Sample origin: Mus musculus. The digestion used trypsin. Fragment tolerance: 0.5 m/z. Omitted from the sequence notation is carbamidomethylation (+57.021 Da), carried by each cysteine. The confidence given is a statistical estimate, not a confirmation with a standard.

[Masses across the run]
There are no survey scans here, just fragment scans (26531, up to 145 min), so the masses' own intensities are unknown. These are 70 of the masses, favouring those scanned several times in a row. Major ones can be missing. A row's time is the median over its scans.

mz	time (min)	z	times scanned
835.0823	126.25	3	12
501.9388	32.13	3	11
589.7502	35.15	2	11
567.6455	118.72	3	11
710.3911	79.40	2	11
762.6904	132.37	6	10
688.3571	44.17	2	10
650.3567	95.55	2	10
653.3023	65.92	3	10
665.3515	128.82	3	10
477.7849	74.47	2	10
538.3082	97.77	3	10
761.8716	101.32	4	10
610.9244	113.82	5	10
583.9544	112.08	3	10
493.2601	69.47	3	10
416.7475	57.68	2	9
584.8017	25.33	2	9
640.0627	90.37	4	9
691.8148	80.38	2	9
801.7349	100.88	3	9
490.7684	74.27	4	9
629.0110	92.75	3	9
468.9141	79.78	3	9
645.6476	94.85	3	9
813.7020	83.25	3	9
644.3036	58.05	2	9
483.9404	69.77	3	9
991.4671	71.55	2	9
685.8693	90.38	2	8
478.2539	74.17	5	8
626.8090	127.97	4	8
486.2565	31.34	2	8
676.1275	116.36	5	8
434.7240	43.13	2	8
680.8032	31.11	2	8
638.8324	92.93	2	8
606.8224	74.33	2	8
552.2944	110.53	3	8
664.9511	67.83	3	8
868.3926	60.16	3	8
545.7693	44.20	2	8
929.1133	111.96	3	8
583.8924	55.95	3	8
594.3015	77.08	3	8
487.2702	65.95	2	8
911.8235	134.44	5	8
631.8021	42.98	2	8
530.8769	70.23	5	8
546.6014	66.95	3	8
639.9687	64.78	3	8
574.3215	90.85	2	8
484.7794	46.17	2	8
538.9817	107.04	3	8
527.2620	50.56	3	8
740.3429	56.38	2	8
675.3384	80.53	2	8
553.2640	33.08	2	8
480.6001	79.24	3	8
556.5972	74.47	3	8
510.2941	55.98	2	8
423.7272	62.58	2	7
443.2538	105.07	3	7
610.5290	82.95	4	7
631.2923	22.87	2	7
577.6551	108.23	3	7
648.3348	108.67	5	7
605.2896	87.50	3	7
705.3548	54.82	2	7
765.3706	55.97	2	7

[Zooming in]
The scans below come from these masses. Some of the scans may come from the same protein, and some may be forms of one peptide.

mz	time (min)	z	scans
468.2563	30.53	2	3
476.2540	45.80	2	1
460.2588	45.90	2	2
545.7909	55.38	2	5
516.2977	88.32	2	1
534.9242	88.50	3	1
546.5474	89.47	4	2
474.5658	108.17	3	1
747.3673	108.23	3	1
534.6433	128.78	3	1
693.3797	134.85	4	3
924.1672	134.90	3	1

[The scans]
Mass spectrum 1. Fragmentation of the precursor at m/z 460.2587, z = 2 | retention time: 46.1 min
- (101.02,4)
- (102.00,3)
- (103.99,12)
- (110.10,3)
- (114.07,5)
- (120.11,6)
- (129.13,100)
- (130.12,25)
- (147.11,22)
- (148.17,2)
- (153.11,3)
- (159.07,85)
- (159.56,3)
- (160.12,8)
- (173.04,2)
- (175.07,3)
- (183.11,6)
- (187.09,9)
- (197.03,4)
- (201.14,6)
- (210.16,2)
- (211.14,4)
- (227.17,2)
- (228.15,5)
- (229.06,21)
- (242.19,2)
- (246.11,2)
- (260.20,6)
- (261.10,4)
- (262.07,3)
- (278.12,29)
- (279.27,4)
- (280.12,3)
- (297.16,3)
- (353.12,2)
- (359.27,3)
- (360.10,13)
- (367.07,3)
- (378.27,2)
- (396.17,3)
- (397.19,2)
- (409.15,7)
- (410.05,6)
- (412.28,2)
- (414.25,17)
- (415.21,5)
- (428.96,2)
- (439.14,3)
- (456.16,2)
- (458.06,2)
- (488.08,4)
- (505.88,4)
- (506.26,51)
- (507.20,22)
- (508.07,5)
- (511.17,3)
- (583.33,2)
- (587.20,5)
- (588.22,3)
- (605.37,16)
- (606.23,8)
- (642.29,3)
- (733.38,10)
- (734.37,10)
Leading candidate: SVKVPMMK
Assignment confidence: near certain
From: Serine protease inhibitor A3M (Serpina3m, Q03734) (or a close relative)
Peaks accounted for: y1 +K = 147.11 | y2 +M = 278.12 | y3 +M = 409.15 | y4 +P = 506.26 | y5 +V = 605.37 | y6 +K = 733.38 | b2 +SV = 187.09 | b4 +KV = 414.25 | b6 +PM = 642.29 | y1-H2O = 129.13 | b3-H2O = 297.16 | b4-H2O = 396.17 | a2 = 159.07 | imm M = 103.99 | b4 isotope = 415.21 | y4 isotope = 507.20 | y5 isotope = 606.23

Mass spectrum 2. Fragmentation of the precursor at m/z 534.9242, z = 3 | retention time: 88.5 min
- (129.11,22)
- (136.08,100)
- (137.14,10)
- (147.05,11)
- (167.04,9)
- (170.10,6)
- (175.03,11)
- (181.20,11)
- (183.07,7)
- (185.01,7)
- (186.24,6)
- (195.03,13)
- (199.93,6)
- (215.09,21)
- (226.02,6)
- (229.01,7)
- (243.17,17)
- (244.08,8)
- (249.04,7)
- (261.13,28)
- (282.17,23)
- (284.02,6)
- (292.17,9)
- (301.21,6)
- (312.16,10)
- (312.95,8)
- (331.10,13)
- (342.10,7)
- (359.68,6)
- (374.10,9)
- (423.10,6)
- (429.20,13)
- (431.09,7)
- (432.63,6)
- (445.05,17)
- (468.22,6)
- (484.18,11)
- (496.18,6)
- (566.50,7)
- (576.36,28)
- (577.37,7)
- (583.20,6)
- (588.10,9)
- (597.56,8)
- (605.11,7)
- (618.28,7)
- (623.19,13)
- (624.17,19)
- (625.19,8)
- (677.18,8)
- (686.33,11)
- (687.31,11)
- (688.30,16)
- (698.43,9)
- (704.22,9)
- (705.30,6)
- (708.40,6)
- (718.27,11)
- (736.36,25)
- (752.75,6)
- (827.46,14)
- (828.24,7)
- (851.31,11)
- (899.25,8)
Leading candidate: GHSPEDIYQMALNK
Assignment confidence: near certain
From: L-amino-acid oxidase (Il4i1, O09046)
Peaks accounted for: y1 +K = 147.05 | y2 +N = 261.13 | y3 +L = 374.10 | y5 +MA = 576.36 | y6 +Q = 704.22 | b2 +GH = 195.03 | b3 +S = 282.17 | b6 +PED = 623.19 | b6++ = 312.16 | b7 +I = 736.36 | b8 +Y = 899.25 | y1-H2O = 129.11 | y6-H2O = 686.33 | b6-H2O = 605.11 | b7-H2O = 718.27 | b7-H2O++ = 359.68 | a2 = 167.04 | imm Y = 136.08 | y5 isotope = 577.37

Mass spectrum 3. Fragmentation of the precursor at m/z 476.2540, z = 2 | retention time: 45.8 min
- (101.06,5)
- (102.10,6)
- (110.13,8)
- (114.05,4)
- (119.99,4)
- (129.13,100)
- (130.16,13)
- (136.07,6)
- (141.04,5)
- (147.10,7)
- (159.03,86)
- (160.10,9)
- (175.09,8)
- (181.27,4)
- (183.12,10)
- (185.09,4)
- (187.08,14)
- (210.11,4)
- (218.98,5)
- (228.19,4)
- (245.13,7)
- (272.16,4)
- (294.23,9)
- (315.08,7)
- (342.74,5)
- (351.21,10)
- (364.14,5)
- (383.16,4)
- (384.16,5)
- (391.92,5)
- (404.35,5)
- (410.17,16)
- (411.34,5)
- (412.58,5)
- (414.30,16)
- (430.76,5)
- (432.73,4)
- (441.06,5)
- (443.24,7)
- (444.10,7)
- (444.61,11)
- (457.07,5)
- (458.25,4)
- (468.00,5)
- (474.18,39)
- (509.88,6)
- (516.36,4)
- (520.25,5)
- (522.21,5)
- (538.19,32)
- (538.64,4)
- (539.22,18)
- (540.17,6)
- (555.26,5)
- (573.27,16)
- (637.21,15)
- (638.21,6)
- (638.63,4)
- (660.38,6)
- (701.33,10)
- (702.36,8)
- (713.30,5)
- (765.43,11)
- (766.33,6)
Relative to scan 1, the neutral mass is about 31.99 Da heavier. Recurring here: scan 1's b2, b4 and y1. Moved by the same mass: scan 1's y4 to 538.19, y5 to 637.21, y6 to 765.43.
Leading candidate: SVKVPM(ox)M(ox)K
Assignment confidence: near certain
From: Serine protease inhibitor A3M (Serpina3m, Q03734) (or a close relative)
Peaks accounted for: y1 +K = 147.10 | y2 +M(ox) = 294.23 | y4 +PM(ox) = 538.19 | y5 +V = 637.21 | y6 +K = 765.43 | b2 +SV = 187.08 | b4 +KV = 414.30 | y1-H2O = 129.13 | y4-H2O = 520.25 | a2 = 159.03 | y5 isotope = 638.21 | y6 isotope = 766.33

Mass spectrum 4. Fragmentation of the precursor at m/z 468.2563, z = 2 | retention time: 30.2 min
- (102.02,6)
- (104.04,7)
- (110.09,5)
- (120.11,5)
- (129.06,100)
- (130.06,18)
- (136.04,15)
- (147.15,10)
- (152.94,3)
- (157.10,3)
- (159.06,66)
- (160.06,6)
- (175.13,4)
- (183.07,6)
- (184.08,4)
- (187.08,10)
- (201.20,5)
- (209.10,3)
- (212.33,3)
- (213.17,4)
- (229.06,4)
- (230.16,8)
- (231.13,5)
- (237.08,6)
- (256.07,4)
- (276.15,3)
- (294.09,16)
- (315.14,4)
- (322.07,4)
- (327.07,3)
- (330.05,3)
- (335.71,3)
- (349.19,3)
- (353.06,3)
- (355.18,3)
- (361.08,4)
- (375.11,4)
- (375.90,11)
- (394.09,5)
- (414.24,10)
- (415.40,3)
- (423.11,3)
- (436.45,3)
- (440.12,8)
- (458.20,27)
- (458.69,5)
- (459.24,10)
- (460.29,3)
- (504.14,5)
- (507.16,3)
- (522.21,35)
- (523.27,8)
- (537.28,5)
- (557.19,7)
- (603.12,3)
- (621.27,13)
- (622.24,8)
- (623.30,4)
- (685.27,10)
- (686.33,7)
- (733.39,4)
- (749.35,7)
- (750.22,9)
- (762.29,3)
Against scan 3, this peptide measures about 16.00 Da lighter. The peaks in common include scan 3's b2, b4, y1 and y2. Shifted by that mass: that scan's y4 to 522.21, y5 to 621.27, y6 to 749.35.
Leading candidate: SVKVPMM(ox)K
Assignment confidence: near certain
From: Serine protease inhibitor A3M (Serpina3m, Q03734) (or a close relative)
Peaks accounted for: y1 +K = 147.15 | y2 +M(ox) = 294.09 | y4 +PM = 522.21 | y5 +V = 621.27 | y6 +K = 749.35 | b2 +SV = 187.08 | b3 +K = 315.14 | b4 +V = 414.24 | y1-H2O = 129.06 | y2-H2O = 276.15 | a2 = 159.06 | imm M = 104.04 | b4 isotope = 415.40 | y4 isotope = 523.27

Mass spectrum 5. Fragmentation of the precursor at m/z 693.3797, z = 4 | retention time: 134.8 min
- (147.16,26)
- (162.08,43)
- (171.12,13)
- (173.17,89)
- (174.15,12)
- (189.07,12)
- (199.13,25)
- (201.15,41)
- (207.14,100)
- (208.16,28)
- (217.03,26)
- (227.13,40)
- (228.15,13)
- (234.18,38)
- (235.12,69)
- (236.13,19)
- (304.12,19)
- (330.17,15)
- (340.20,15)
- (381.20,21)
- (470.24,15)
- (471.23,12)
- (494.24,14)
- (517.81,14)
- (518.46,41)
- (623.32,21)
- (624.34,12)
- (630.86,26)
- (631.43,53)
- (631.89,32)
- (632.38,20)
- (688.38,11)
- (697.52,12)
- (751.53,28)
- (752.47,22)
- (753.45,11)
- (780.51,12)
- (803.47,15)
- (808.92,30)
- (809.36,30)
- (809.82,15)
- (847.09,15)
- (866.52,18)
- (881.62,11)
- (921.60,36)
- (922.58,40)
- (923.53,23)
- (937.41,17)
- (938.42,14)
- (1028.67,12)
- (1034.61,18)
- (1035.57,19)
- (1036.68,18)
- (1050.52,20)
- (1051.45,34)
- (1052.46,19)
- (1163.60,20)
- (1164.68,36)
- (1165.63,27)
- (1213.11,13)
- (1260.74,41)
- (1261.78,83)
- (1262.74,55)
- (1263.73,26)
Leading candidate: FSISTDYNLKDILPELGIKEIFSK
Assignment confidence: near certain
From: Serine protease inhibitor A3M (Serpina3m, Q03734)
Peaks accounted for: y1 +K = 147.16 | y2 +S = 234.18 | y3 +F = 381.20 | y4 +I = 494.24 | y6 +KE = 751.53 | y8 +GI = 921.60 | y9 +L = 1034.61 | y9++ = 517.81 | y10 +E = 1163.60 | y11 +P = 1260.74 | y11++ = 630.86 | y21+++ = 808.92 | b2 +FS = 235.12 | b3-H2O = 330.17 | a2 = 207.14 | y5 or a6 = 623.32

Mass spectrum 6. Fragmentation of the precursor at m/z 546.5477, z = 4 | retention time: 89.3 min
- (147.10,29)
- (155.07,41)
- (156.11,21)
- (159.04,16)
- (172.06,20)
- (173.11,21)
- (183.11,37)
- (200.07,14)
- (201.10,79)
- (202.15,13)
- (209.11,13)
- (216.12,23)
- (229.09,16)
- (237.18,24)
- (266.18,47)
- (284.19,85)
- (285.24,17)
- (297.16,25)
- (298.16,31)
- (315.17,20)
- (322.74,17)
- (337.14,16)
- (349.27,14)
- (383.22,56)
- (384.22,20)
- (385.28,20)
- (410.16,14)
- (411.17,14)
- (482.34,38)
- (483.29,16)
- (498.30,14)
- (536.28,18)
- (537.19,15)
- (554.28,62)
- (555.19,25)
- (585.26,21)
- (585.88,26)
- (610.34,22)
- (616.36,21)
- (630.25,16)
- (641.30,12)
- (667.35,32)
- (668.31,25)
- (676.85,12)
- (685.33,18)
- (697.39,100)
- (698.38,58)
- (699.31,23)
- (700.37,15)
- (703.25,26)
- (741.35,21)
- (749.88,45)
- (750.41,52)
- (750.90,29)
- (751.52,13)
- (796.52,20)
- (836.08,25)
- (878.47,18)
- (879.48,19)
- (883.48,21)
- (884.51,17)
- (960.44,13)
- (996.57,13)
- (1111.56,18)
Leading candidate: QADLSGITGTKDLSVSQVVHK
Assignment confidence: near certain
From: Serine protease inhibitor A3M (Serpina3m, Q03734)
Peaks accounted for: y1 +K = 147.10 | y2 +H = 284.19 | y3 +V = 383.22 | y4 +V = 482.34 | y5 +Q = 610.34 | y6 +S = 697.39 | y6++ = 349.27 | y7 +V = 796.52 | y8 +S = 883.48 | y9 +L = 996.57 | y10 +D = 1111.56 | y14++ = 750.41 | y17++ +SGI = 878.47 | b2 +QA = 200.07 | b3 +D = 315.17 | b7 = 685.33 | y2-H2O = 266.18 | b2-NH3 = 183.11 | b3-H2O = 297.16 | b4-H2O = 410.16 | b6-H2O = 554.28 | b7-H2O = 667.35 | b12-H2O++ = 585.26 | a2 = 172.06 | y3 isotope = 384.22 | y4 isotope = 483.29 | y6 isotope = 698.38

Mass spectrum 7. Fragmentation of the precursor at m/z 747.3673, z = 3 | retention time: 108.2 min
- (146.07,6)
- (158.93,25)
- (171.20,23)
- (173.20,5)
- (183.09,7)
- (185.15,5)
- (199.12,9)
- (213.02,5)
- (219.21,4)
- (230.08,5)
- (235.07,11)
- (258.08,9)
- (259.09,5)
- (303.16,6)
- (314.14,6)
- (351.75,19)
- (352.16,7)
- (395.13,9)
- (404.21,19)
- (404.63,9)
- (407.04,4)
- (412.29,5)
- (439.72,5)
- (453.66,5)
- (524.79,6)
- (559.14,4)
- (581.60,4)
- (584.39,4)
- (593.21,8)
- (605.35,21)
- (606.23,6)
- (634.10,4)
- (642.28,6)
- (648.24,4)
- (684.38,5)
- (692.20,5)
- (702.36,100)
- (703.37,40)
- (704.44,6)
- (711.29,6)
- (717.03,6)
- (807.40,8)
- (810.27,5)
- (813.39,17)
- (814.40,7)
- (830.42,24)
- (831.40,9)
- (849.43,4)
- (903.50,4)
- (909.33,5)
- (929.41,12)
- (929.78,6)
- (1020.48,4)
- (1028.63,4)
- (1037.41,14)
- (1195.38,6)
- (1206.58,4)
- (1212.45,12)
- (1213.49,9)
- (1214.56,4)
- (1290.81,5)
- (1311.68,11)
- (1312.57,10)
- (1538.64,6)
Leading candidate: WAEDPHSQGGFVVQPPLYGR
Assignment confidence: very likely
From: L-amino-acid oxidase (Il4i1, O09046)
Peaks accounted for: y3 +YGR = 395.13 | y5 +PL = 605.35 | y5++ = 303.16 | y6 +P = 702.36 | y6++ = 351.75 | y7 +Q = 830.42 | y8 +V = 929.41 | y9 +V = 1028.63 | b2 +WA = 258.08 | b7++ = 412.29 | b11 = 1212.45 | b12 +V = 1311.68 | b14 +VQ = 1538.64 | y6-H2O = 684.38 | y7-NH3 = 813.39 | a2 = 230.08 | a10 = 1037.41 | imm W = 158.93 | y5 isotope = 606.23 | y6 isotope = 703.37 | y7-NH3 isotope = 814.40 | y7 isotope = 831.40 | b11 isotope = 1213.49 | b12 isotope = 1312.57

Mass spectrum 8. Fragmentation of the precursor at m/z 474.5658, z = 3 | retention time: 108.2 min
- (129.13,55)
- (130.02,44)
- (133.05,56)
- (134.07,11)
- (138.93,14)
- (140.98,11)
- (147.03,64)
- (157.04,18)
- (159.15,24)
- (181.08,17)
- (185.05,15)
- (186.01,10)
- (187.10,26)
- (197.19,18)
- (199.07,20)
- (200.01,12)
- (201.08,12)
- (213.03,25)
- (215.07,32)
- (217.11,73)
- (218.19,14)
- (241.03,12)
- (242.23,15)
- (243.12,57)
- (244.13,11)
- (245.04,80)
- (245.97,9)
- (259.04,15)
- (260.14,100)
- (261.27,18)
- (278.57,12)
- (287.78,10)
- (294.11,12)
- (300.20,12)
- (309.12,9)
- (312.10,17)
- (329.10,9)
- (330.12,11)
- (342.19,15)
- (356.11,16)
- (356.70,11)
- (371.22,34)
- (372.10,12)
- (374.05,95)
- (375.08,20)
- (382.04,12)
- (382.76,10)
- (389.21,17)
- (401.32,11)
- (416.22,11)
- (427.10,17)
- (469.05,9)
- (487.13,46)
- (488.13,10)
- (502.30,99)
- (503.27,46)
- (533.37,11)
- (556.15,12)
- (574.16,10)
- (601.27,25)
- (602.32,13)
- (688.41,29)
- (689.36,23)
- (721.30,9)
Leading candidate: DEELSCSVLELK
Assignment confidence: very likely
From: Serine protease inhibitor A3M (Serpina3m, Q03734) (or a close relative)
Peaks accounted for: y1 +K = 147.03 | y2 +L = 260.14 | y3 +E = 389.21 | y4 +L = 502.30 | y5 +V = 601.27 | y6 +S = 688.41 | b2 +DE = 245.04 | b3 +E = 374.05 | b4 +L = 487.13 | b5 +S = 574.16 | y1-H2O = 129.13 | b5-H2O = 556.15 | a2 = 217.11 | b3 isotope = 375.08 | b4 isotope = 488.13 | y5 isotope = 602.32

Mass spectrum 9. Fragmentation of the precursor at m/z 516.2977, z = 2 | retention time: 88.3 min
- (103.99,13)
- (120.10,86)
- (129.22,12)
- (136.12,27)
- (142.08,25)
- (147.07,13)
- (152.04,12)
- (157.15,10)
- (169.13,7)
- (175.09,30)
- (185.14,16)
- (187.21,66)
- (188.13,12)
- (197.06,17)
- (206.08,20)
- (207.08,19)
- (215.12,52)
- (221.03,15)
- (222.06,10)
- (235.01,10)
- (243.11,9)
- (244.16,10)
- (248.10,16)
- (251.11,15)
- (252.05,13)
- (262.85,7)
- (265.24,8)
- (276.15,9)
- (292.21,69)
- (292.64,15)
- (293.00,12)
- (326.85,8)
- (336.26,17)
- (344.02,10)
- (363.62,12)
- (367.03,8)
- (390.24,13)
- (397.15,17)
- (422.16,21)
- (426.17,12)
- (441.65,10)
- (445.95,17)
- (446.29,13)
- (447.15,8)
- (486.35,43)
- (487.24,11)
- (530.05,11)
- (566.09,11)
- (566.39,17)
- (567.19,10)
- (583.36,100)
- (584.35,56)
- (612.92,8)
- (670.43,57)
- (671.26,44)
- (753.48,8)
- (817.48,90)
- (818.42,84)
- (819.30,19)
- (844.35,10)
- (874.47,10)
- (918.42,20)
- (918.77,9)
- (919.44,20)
Leading candidate: ITFSPPLTR
Assignment confidence: near certain
From: L-amino-acid oxidase (Il4i1, O09046)
Peaks accounted for: y1 +R = 175.09 | y2 +T = 276.15 | y4 +PL = 486.35 | y5 +P = 583.36 | y5++ = 292.21 | y6 +S = 670.43 | y7 +F = 817.48 | y8 +T = 918.42 | b2 +IT = 215.12 | y1-H2O = 157.15 | b2-H2O = 197.06 | a2 = 187.21 | imm F = 120.10 | y4 isotope = 487.24

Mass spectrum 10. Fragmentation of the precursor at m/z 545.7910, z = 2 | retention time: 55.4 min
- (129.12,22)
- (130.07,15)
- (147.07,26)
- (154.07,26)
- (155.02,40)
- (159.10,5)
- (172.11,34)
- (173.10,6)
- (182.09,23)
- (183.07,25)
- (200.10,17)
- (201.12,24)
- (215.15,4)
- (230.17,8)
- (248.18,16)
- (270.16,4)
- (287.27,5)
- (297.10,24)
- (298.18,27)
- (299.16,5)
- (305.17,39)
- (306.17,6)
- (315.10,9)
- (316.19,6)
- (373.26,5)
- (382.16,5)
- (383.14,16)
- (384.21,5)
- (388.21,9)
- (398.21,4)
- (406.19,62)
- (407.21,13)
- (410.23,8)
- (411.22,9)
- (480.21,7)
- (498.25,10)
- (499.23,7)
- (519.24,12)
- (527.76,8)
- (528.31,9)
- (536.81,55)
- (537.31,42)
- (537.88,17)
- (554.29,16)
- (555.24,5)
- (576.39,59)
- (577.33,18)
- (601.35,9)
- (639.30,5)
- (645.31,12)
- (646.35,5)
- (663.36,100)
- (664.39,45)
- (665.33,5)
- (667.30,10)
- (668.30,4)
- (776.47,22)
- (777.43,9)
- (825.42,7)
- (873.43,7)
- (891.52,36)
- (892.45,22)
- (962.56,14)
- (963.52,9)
Compared with scan 6, this peptide measures about 1092.59 Da lighter. The peaks in common include scan 6's b2, b3 and y1.
Leading candidate: QADLSGITGTK
Assignment confidence: near certain
From: Serine protease inhibitor A3M (Serpina3m, Q03734) (or a close relative)
Peaks accounted for: y1 +K = 147.07 | y2 +T = 248.18 | y3 +G = 305.17 | y4 +T = 406.19 | y5 +I = 519.24 | y6 +G = 576.39 | y7 +S = 663.36 | y8 +L = 776.47 | y9 +D = 891.52 | y10 +A = 962.56 | b2 +QA = 200.10 | b3 +D = 315.10 | y1-H2O = 129.12 | y2-H2O = 230.17 | y4-H2O = 388.21 | y7-H2O = 645.31 | y9-H2O = 873.43 | b2-H2O = 182.09 | b2-NH3 = 183.07 | b3-H2O = 297.10 | b3-NH3 = 298.18 | b4-H2O = 410.23 | b4-NH3 = 411.22 | b5-NH3 = 498.25 | b6-H2O = 554.29 | b7-H2O = 667.30 | b9-H2O = 825.42 | a2 = 172.11 | parent-H2O++ = 536.81 | y4 isotope = 407.21 | y6 isotope = 577.33 | y7 isotope = 664.39 | y8 isotope = 777.43 | y9 isotope = 892.45 | y10 isotope = 963.52

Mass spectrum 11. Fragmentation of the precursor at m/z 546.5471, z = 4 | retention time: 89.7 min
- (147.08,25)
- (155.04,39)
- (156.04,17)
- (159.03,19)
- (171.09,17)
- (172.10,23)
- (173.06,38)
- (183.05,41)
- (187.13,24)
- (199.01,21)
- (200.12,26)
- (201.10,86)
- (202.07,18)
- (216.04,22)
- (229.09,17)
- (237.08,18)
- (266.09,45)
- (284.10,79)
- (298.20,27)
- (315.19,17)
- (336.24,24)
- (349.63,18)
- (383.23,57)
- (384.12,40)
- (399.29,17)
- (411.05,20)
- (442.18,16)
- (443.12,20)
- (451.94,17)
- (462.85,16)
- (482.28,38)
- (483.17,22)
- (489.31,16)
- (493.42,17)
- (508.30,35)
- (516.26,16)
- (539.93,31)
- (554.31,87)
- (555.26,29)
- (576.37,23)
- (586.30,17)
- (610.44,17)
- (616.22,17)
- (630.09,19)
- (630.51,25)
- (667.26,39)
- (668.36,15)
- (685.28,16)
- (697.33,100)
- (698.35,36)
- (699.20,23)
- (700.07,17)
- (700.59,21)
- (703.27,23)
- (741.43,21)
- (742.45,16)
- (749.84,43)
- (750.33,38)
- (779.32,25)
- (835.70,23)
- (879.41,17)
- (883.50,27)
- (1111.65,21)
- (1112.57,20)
Same precursor as scan 6 and at about the same time. Recurring here: that scan's y1, y2, y3, y4, y5, y6, y8 and y10.
Leading candidate: QADLSGITGTKDLSVSQVVHK
Assignment confidence: near certain
From: Serine protease inhibitor A3M (Serpina3m, Q03734)
Peaks accounted for: y1 +K = 147.08 | y2 +H = 284.10 | y3 +V = 383.23 | y4 +V = 482.28 | y5 +Q = 610.44 | y6 +S = 697.33 | y8 +SV = 883.50 | y10 +DL = 1111.65 | y14++ = 749.84 | b2 +QA = 200.12 | b3 +D = 315.19 | b7 = 685.28 | y2-H2O = 266.09 | b2-NH3 = 183.05 | a2 = 172.10 | y6 isotope = 698.35

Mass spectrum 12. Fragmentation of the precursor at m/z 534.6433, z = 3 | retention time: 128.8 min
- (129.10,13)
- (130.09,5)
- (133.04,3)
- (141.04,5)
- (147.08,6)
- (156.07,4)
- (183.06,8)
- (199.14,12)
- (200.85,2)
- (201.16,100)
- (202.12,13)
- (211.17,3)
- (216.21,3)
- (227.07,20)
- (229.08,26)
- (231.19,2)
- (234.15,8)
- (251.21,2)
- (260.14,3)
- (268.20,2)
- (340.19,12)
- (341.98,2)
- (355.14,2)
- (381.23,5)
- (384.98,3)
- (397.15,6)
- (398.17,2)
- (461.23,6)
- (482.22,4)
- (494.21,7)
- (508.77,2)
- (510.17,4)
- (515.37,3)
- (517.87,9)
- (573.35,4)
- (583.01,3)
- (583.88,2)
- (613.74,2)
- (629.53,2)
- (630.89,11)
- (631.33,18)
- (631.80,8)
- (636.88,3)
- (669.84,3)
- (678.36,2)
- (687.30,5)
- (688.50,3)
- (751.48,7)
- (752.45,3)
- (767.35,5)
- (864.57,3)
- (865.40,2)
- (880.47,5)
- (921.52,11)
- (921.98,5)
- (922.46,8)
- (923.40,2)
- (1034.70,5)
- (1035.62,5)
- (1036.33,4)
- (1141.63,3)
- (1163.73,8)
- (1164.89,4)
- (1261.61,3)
Relative to scan 5, the neutral mass is about 1168.58 Da lighter. Recurring here: scan 5's y3, y4, y6, y8, y9, y9++, y10 and y11++.
Leading candidate: DILPELGIKEIFSK
Assignment confidence: near certain
From: Serine protease inhibitor A3M (Serpina3m, Q03734)
Peaks accounted for: y1 +K = 147.08 | y2 +S = 234.15 | y3 +F = 381.23 | y4 +I = 494.21 | y6 +KE = 751.48 | y7 +I = 864.57 | y8 +G = 921.52 | y8++ = 461.23 | y9 +L = 1034.70 | y9++ = 517.87 | y10 +E = 1163.73 | y11++ +P = 631.33 | y12++ +L = 687.30 | b2 +DI = 229.08 | y1-H2O = 129.10 | y2-H2O = 216.21 | y10-H2O++ = 573.35 | a2 = 201.16 | y6 isotope = 752.45 | y10 isotope = 1164.89

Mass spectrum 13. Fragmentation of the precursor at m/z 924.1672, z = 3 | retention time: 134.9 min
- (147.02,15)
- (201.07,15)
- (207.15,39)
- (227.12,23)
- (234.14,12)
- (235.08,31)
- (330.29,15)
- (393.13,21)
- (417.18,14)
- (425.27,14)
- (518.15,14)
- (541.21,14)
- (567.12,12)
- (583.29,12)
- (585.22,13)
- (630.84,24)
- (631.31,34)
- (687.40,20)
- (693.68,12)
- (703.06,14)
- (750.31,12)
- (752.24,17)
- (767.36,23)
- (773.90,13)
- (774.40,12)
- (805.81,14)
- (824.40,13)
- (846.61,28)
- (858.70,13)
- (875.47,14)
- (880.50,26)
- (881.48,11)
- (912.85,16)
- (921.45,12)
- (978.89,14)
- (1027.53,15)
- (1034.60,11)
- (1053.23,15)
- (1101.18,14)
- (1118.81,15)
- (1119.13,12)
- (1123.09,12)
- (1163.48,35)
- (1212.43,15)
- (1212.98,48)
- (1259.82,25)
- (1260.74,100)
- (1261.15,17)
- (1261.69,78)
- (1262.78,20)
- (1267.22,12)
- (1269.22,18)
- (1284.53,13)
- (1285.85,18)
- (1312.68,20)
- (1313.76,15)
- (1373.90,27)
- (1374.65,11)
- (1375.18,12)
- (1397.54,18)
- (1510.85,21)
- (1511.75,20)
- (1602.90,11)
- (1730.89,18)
Same neutral mass as scan 5, at another charge and at about the same time. Shared peaks include that scan's b2, y1, y2, y8, y9, y10, y11 and y11++.
Leading candidate: FSISTDYNLKDILPELGIKEIFSK
Assignment confidence: near certain
From: Serine protease inhibitor A3M (Serpina3m, Q03734)
Peaks accounted for: y1 +K = 147.02 | y2 +S = 234.14 | y8 = 921.45 | y9 +L = 1034.60 | y10 +E = 1163.48 | y11 +P = 1260.74 | y11++ = 631.31 | y12 +L = 1373.90 | y12++ = 687.40 | y21++ = 1212.43 | b2 +FS = 235.08 | b10++ = 585.22 | b11 +D = 1284.53 | b12 +I = 1397.54 | b13 +L = 1510.85 | b3-H2O = 330.29 | b4-H2O = 417.18 | a2 = 207.15 | y9++ or b5-H2O = 518.15 | y23+++ or b23+++ = 875.47 | b23++ or y23++ = 1312.68 | b13 isotope = 1511.75

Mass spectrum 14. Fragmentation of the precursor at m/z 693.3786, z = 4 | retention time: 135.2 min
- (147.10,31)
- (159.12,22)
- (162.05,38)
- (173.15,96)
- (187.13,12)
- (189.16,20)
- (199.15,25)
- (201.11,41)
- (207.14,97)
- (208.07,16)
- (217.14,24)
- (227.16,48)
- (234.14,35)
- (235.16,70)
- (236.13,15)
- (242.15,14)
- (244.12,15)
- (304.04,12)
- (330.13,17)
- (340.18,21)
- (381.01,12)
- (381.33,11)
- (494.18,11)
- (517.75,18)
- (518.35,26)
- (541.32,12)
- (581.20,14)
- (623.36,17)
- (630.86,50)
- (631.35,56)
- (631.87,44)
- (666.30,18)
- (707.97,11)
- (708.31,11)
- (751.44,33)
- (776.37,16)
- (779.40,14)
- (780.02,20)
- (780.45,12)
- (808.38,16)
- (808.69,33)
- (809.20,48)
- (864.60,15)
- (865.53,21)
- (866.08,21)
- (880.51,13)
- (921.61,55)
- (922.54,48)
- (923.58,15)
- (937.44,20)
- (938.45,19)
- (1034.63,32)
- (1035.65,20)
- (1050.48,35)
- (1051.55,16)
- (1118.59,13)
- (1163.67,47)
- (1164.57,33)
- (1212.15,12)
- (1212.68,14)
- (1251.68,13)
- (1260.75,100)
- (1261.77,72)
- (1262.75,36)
The same precursor as scan 5 and at about the same time. The peaks in common include scan 5's y4, y6, y8, y9, y10, y11, y11++ and y21+++.
Leading candidate: FSISTDYNLKDILPELGIKEIFSK
Assignment confidence: near certain
From: Serine protease inhibitor A3M (Serpina3m, Q03734)
Peaks accounted for: y1 +K = 147.10 | y2 +S = 234.14 | y3 +F = 381.33 | y4 +I = 494.18 | y5 +E = 623.36 | y6 +K = 751.44 | y7 +I = 864.60 | y8 +G = 921.61 | y9 +L = 1034.63 | y10 +E = 1163.67 | y11 +P = 1260.75 | y11++ = 630.86 | y15++ = 865.53 | y19++ = 1118.59 | y21++ +ST = 1212.15 | y21+++ = 808.69 | b2 +FS = 235.16 | b3-H2O = 330.13 | a2 = 207.14 | b2-H2O or y2-NH3 = 217.14 | y9 isotope = 1035.65 | y10 isotope = 1164.57 | y11 isotope = 1261.77

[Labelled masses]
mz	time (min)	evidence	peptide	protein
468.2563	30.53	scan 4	SVKVPMM(ox)K	Serpina3m (or a close relative)
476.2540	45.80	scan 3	SVKVPM(ox)M(ox)K	Serpina3m (or a close relative)
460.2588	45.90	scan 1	SVKVPMMK	Serpina3m (or a close relative)
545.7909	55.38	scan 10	QADLSGITGTK	Serpina3m (or a close relative)
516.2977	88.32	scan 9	ITFSPPLTR	Il4i1
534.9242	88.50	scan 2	GHSPEDIYQMALNK	Il4i1
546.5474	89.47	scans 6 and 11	QADLSGITGTKDLSVSQVVHK	Serpina3m
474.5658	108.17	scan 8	DEELSCSVLELK	Serpina3m (or a close relative)
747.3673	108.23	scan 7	WAEDPHSQGGFVVQPPLYGR	Il4i1
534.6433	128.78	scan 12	DILPELGIKEIFSK	Serpina3m
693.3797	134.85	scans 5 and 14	FSISTDYNLKDILPELGIKEIFSK	Serpina3m
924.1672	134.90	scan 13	FSISTDYNLKDILPELGIKEIFSK	Serpina3m

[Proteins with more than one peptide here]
- Scans 1, 3, 4, 5, 6, 8, 10, 11, 12, 13 and 14: 6 peptides of Serine protease inhibitor A3M (Serpina3m, Q03734). These scans cover residues 236-243, 254-265 and 314-358 of its 418 residues. 3 of the peptides could also come from a close relative.
- Scans 2, 7 and 9: 3 peptides of L-amino-acid oxidase (Il4i1, O09046). These scans cover residues 175-188, 327-335 and 441-460 of its 630 residues.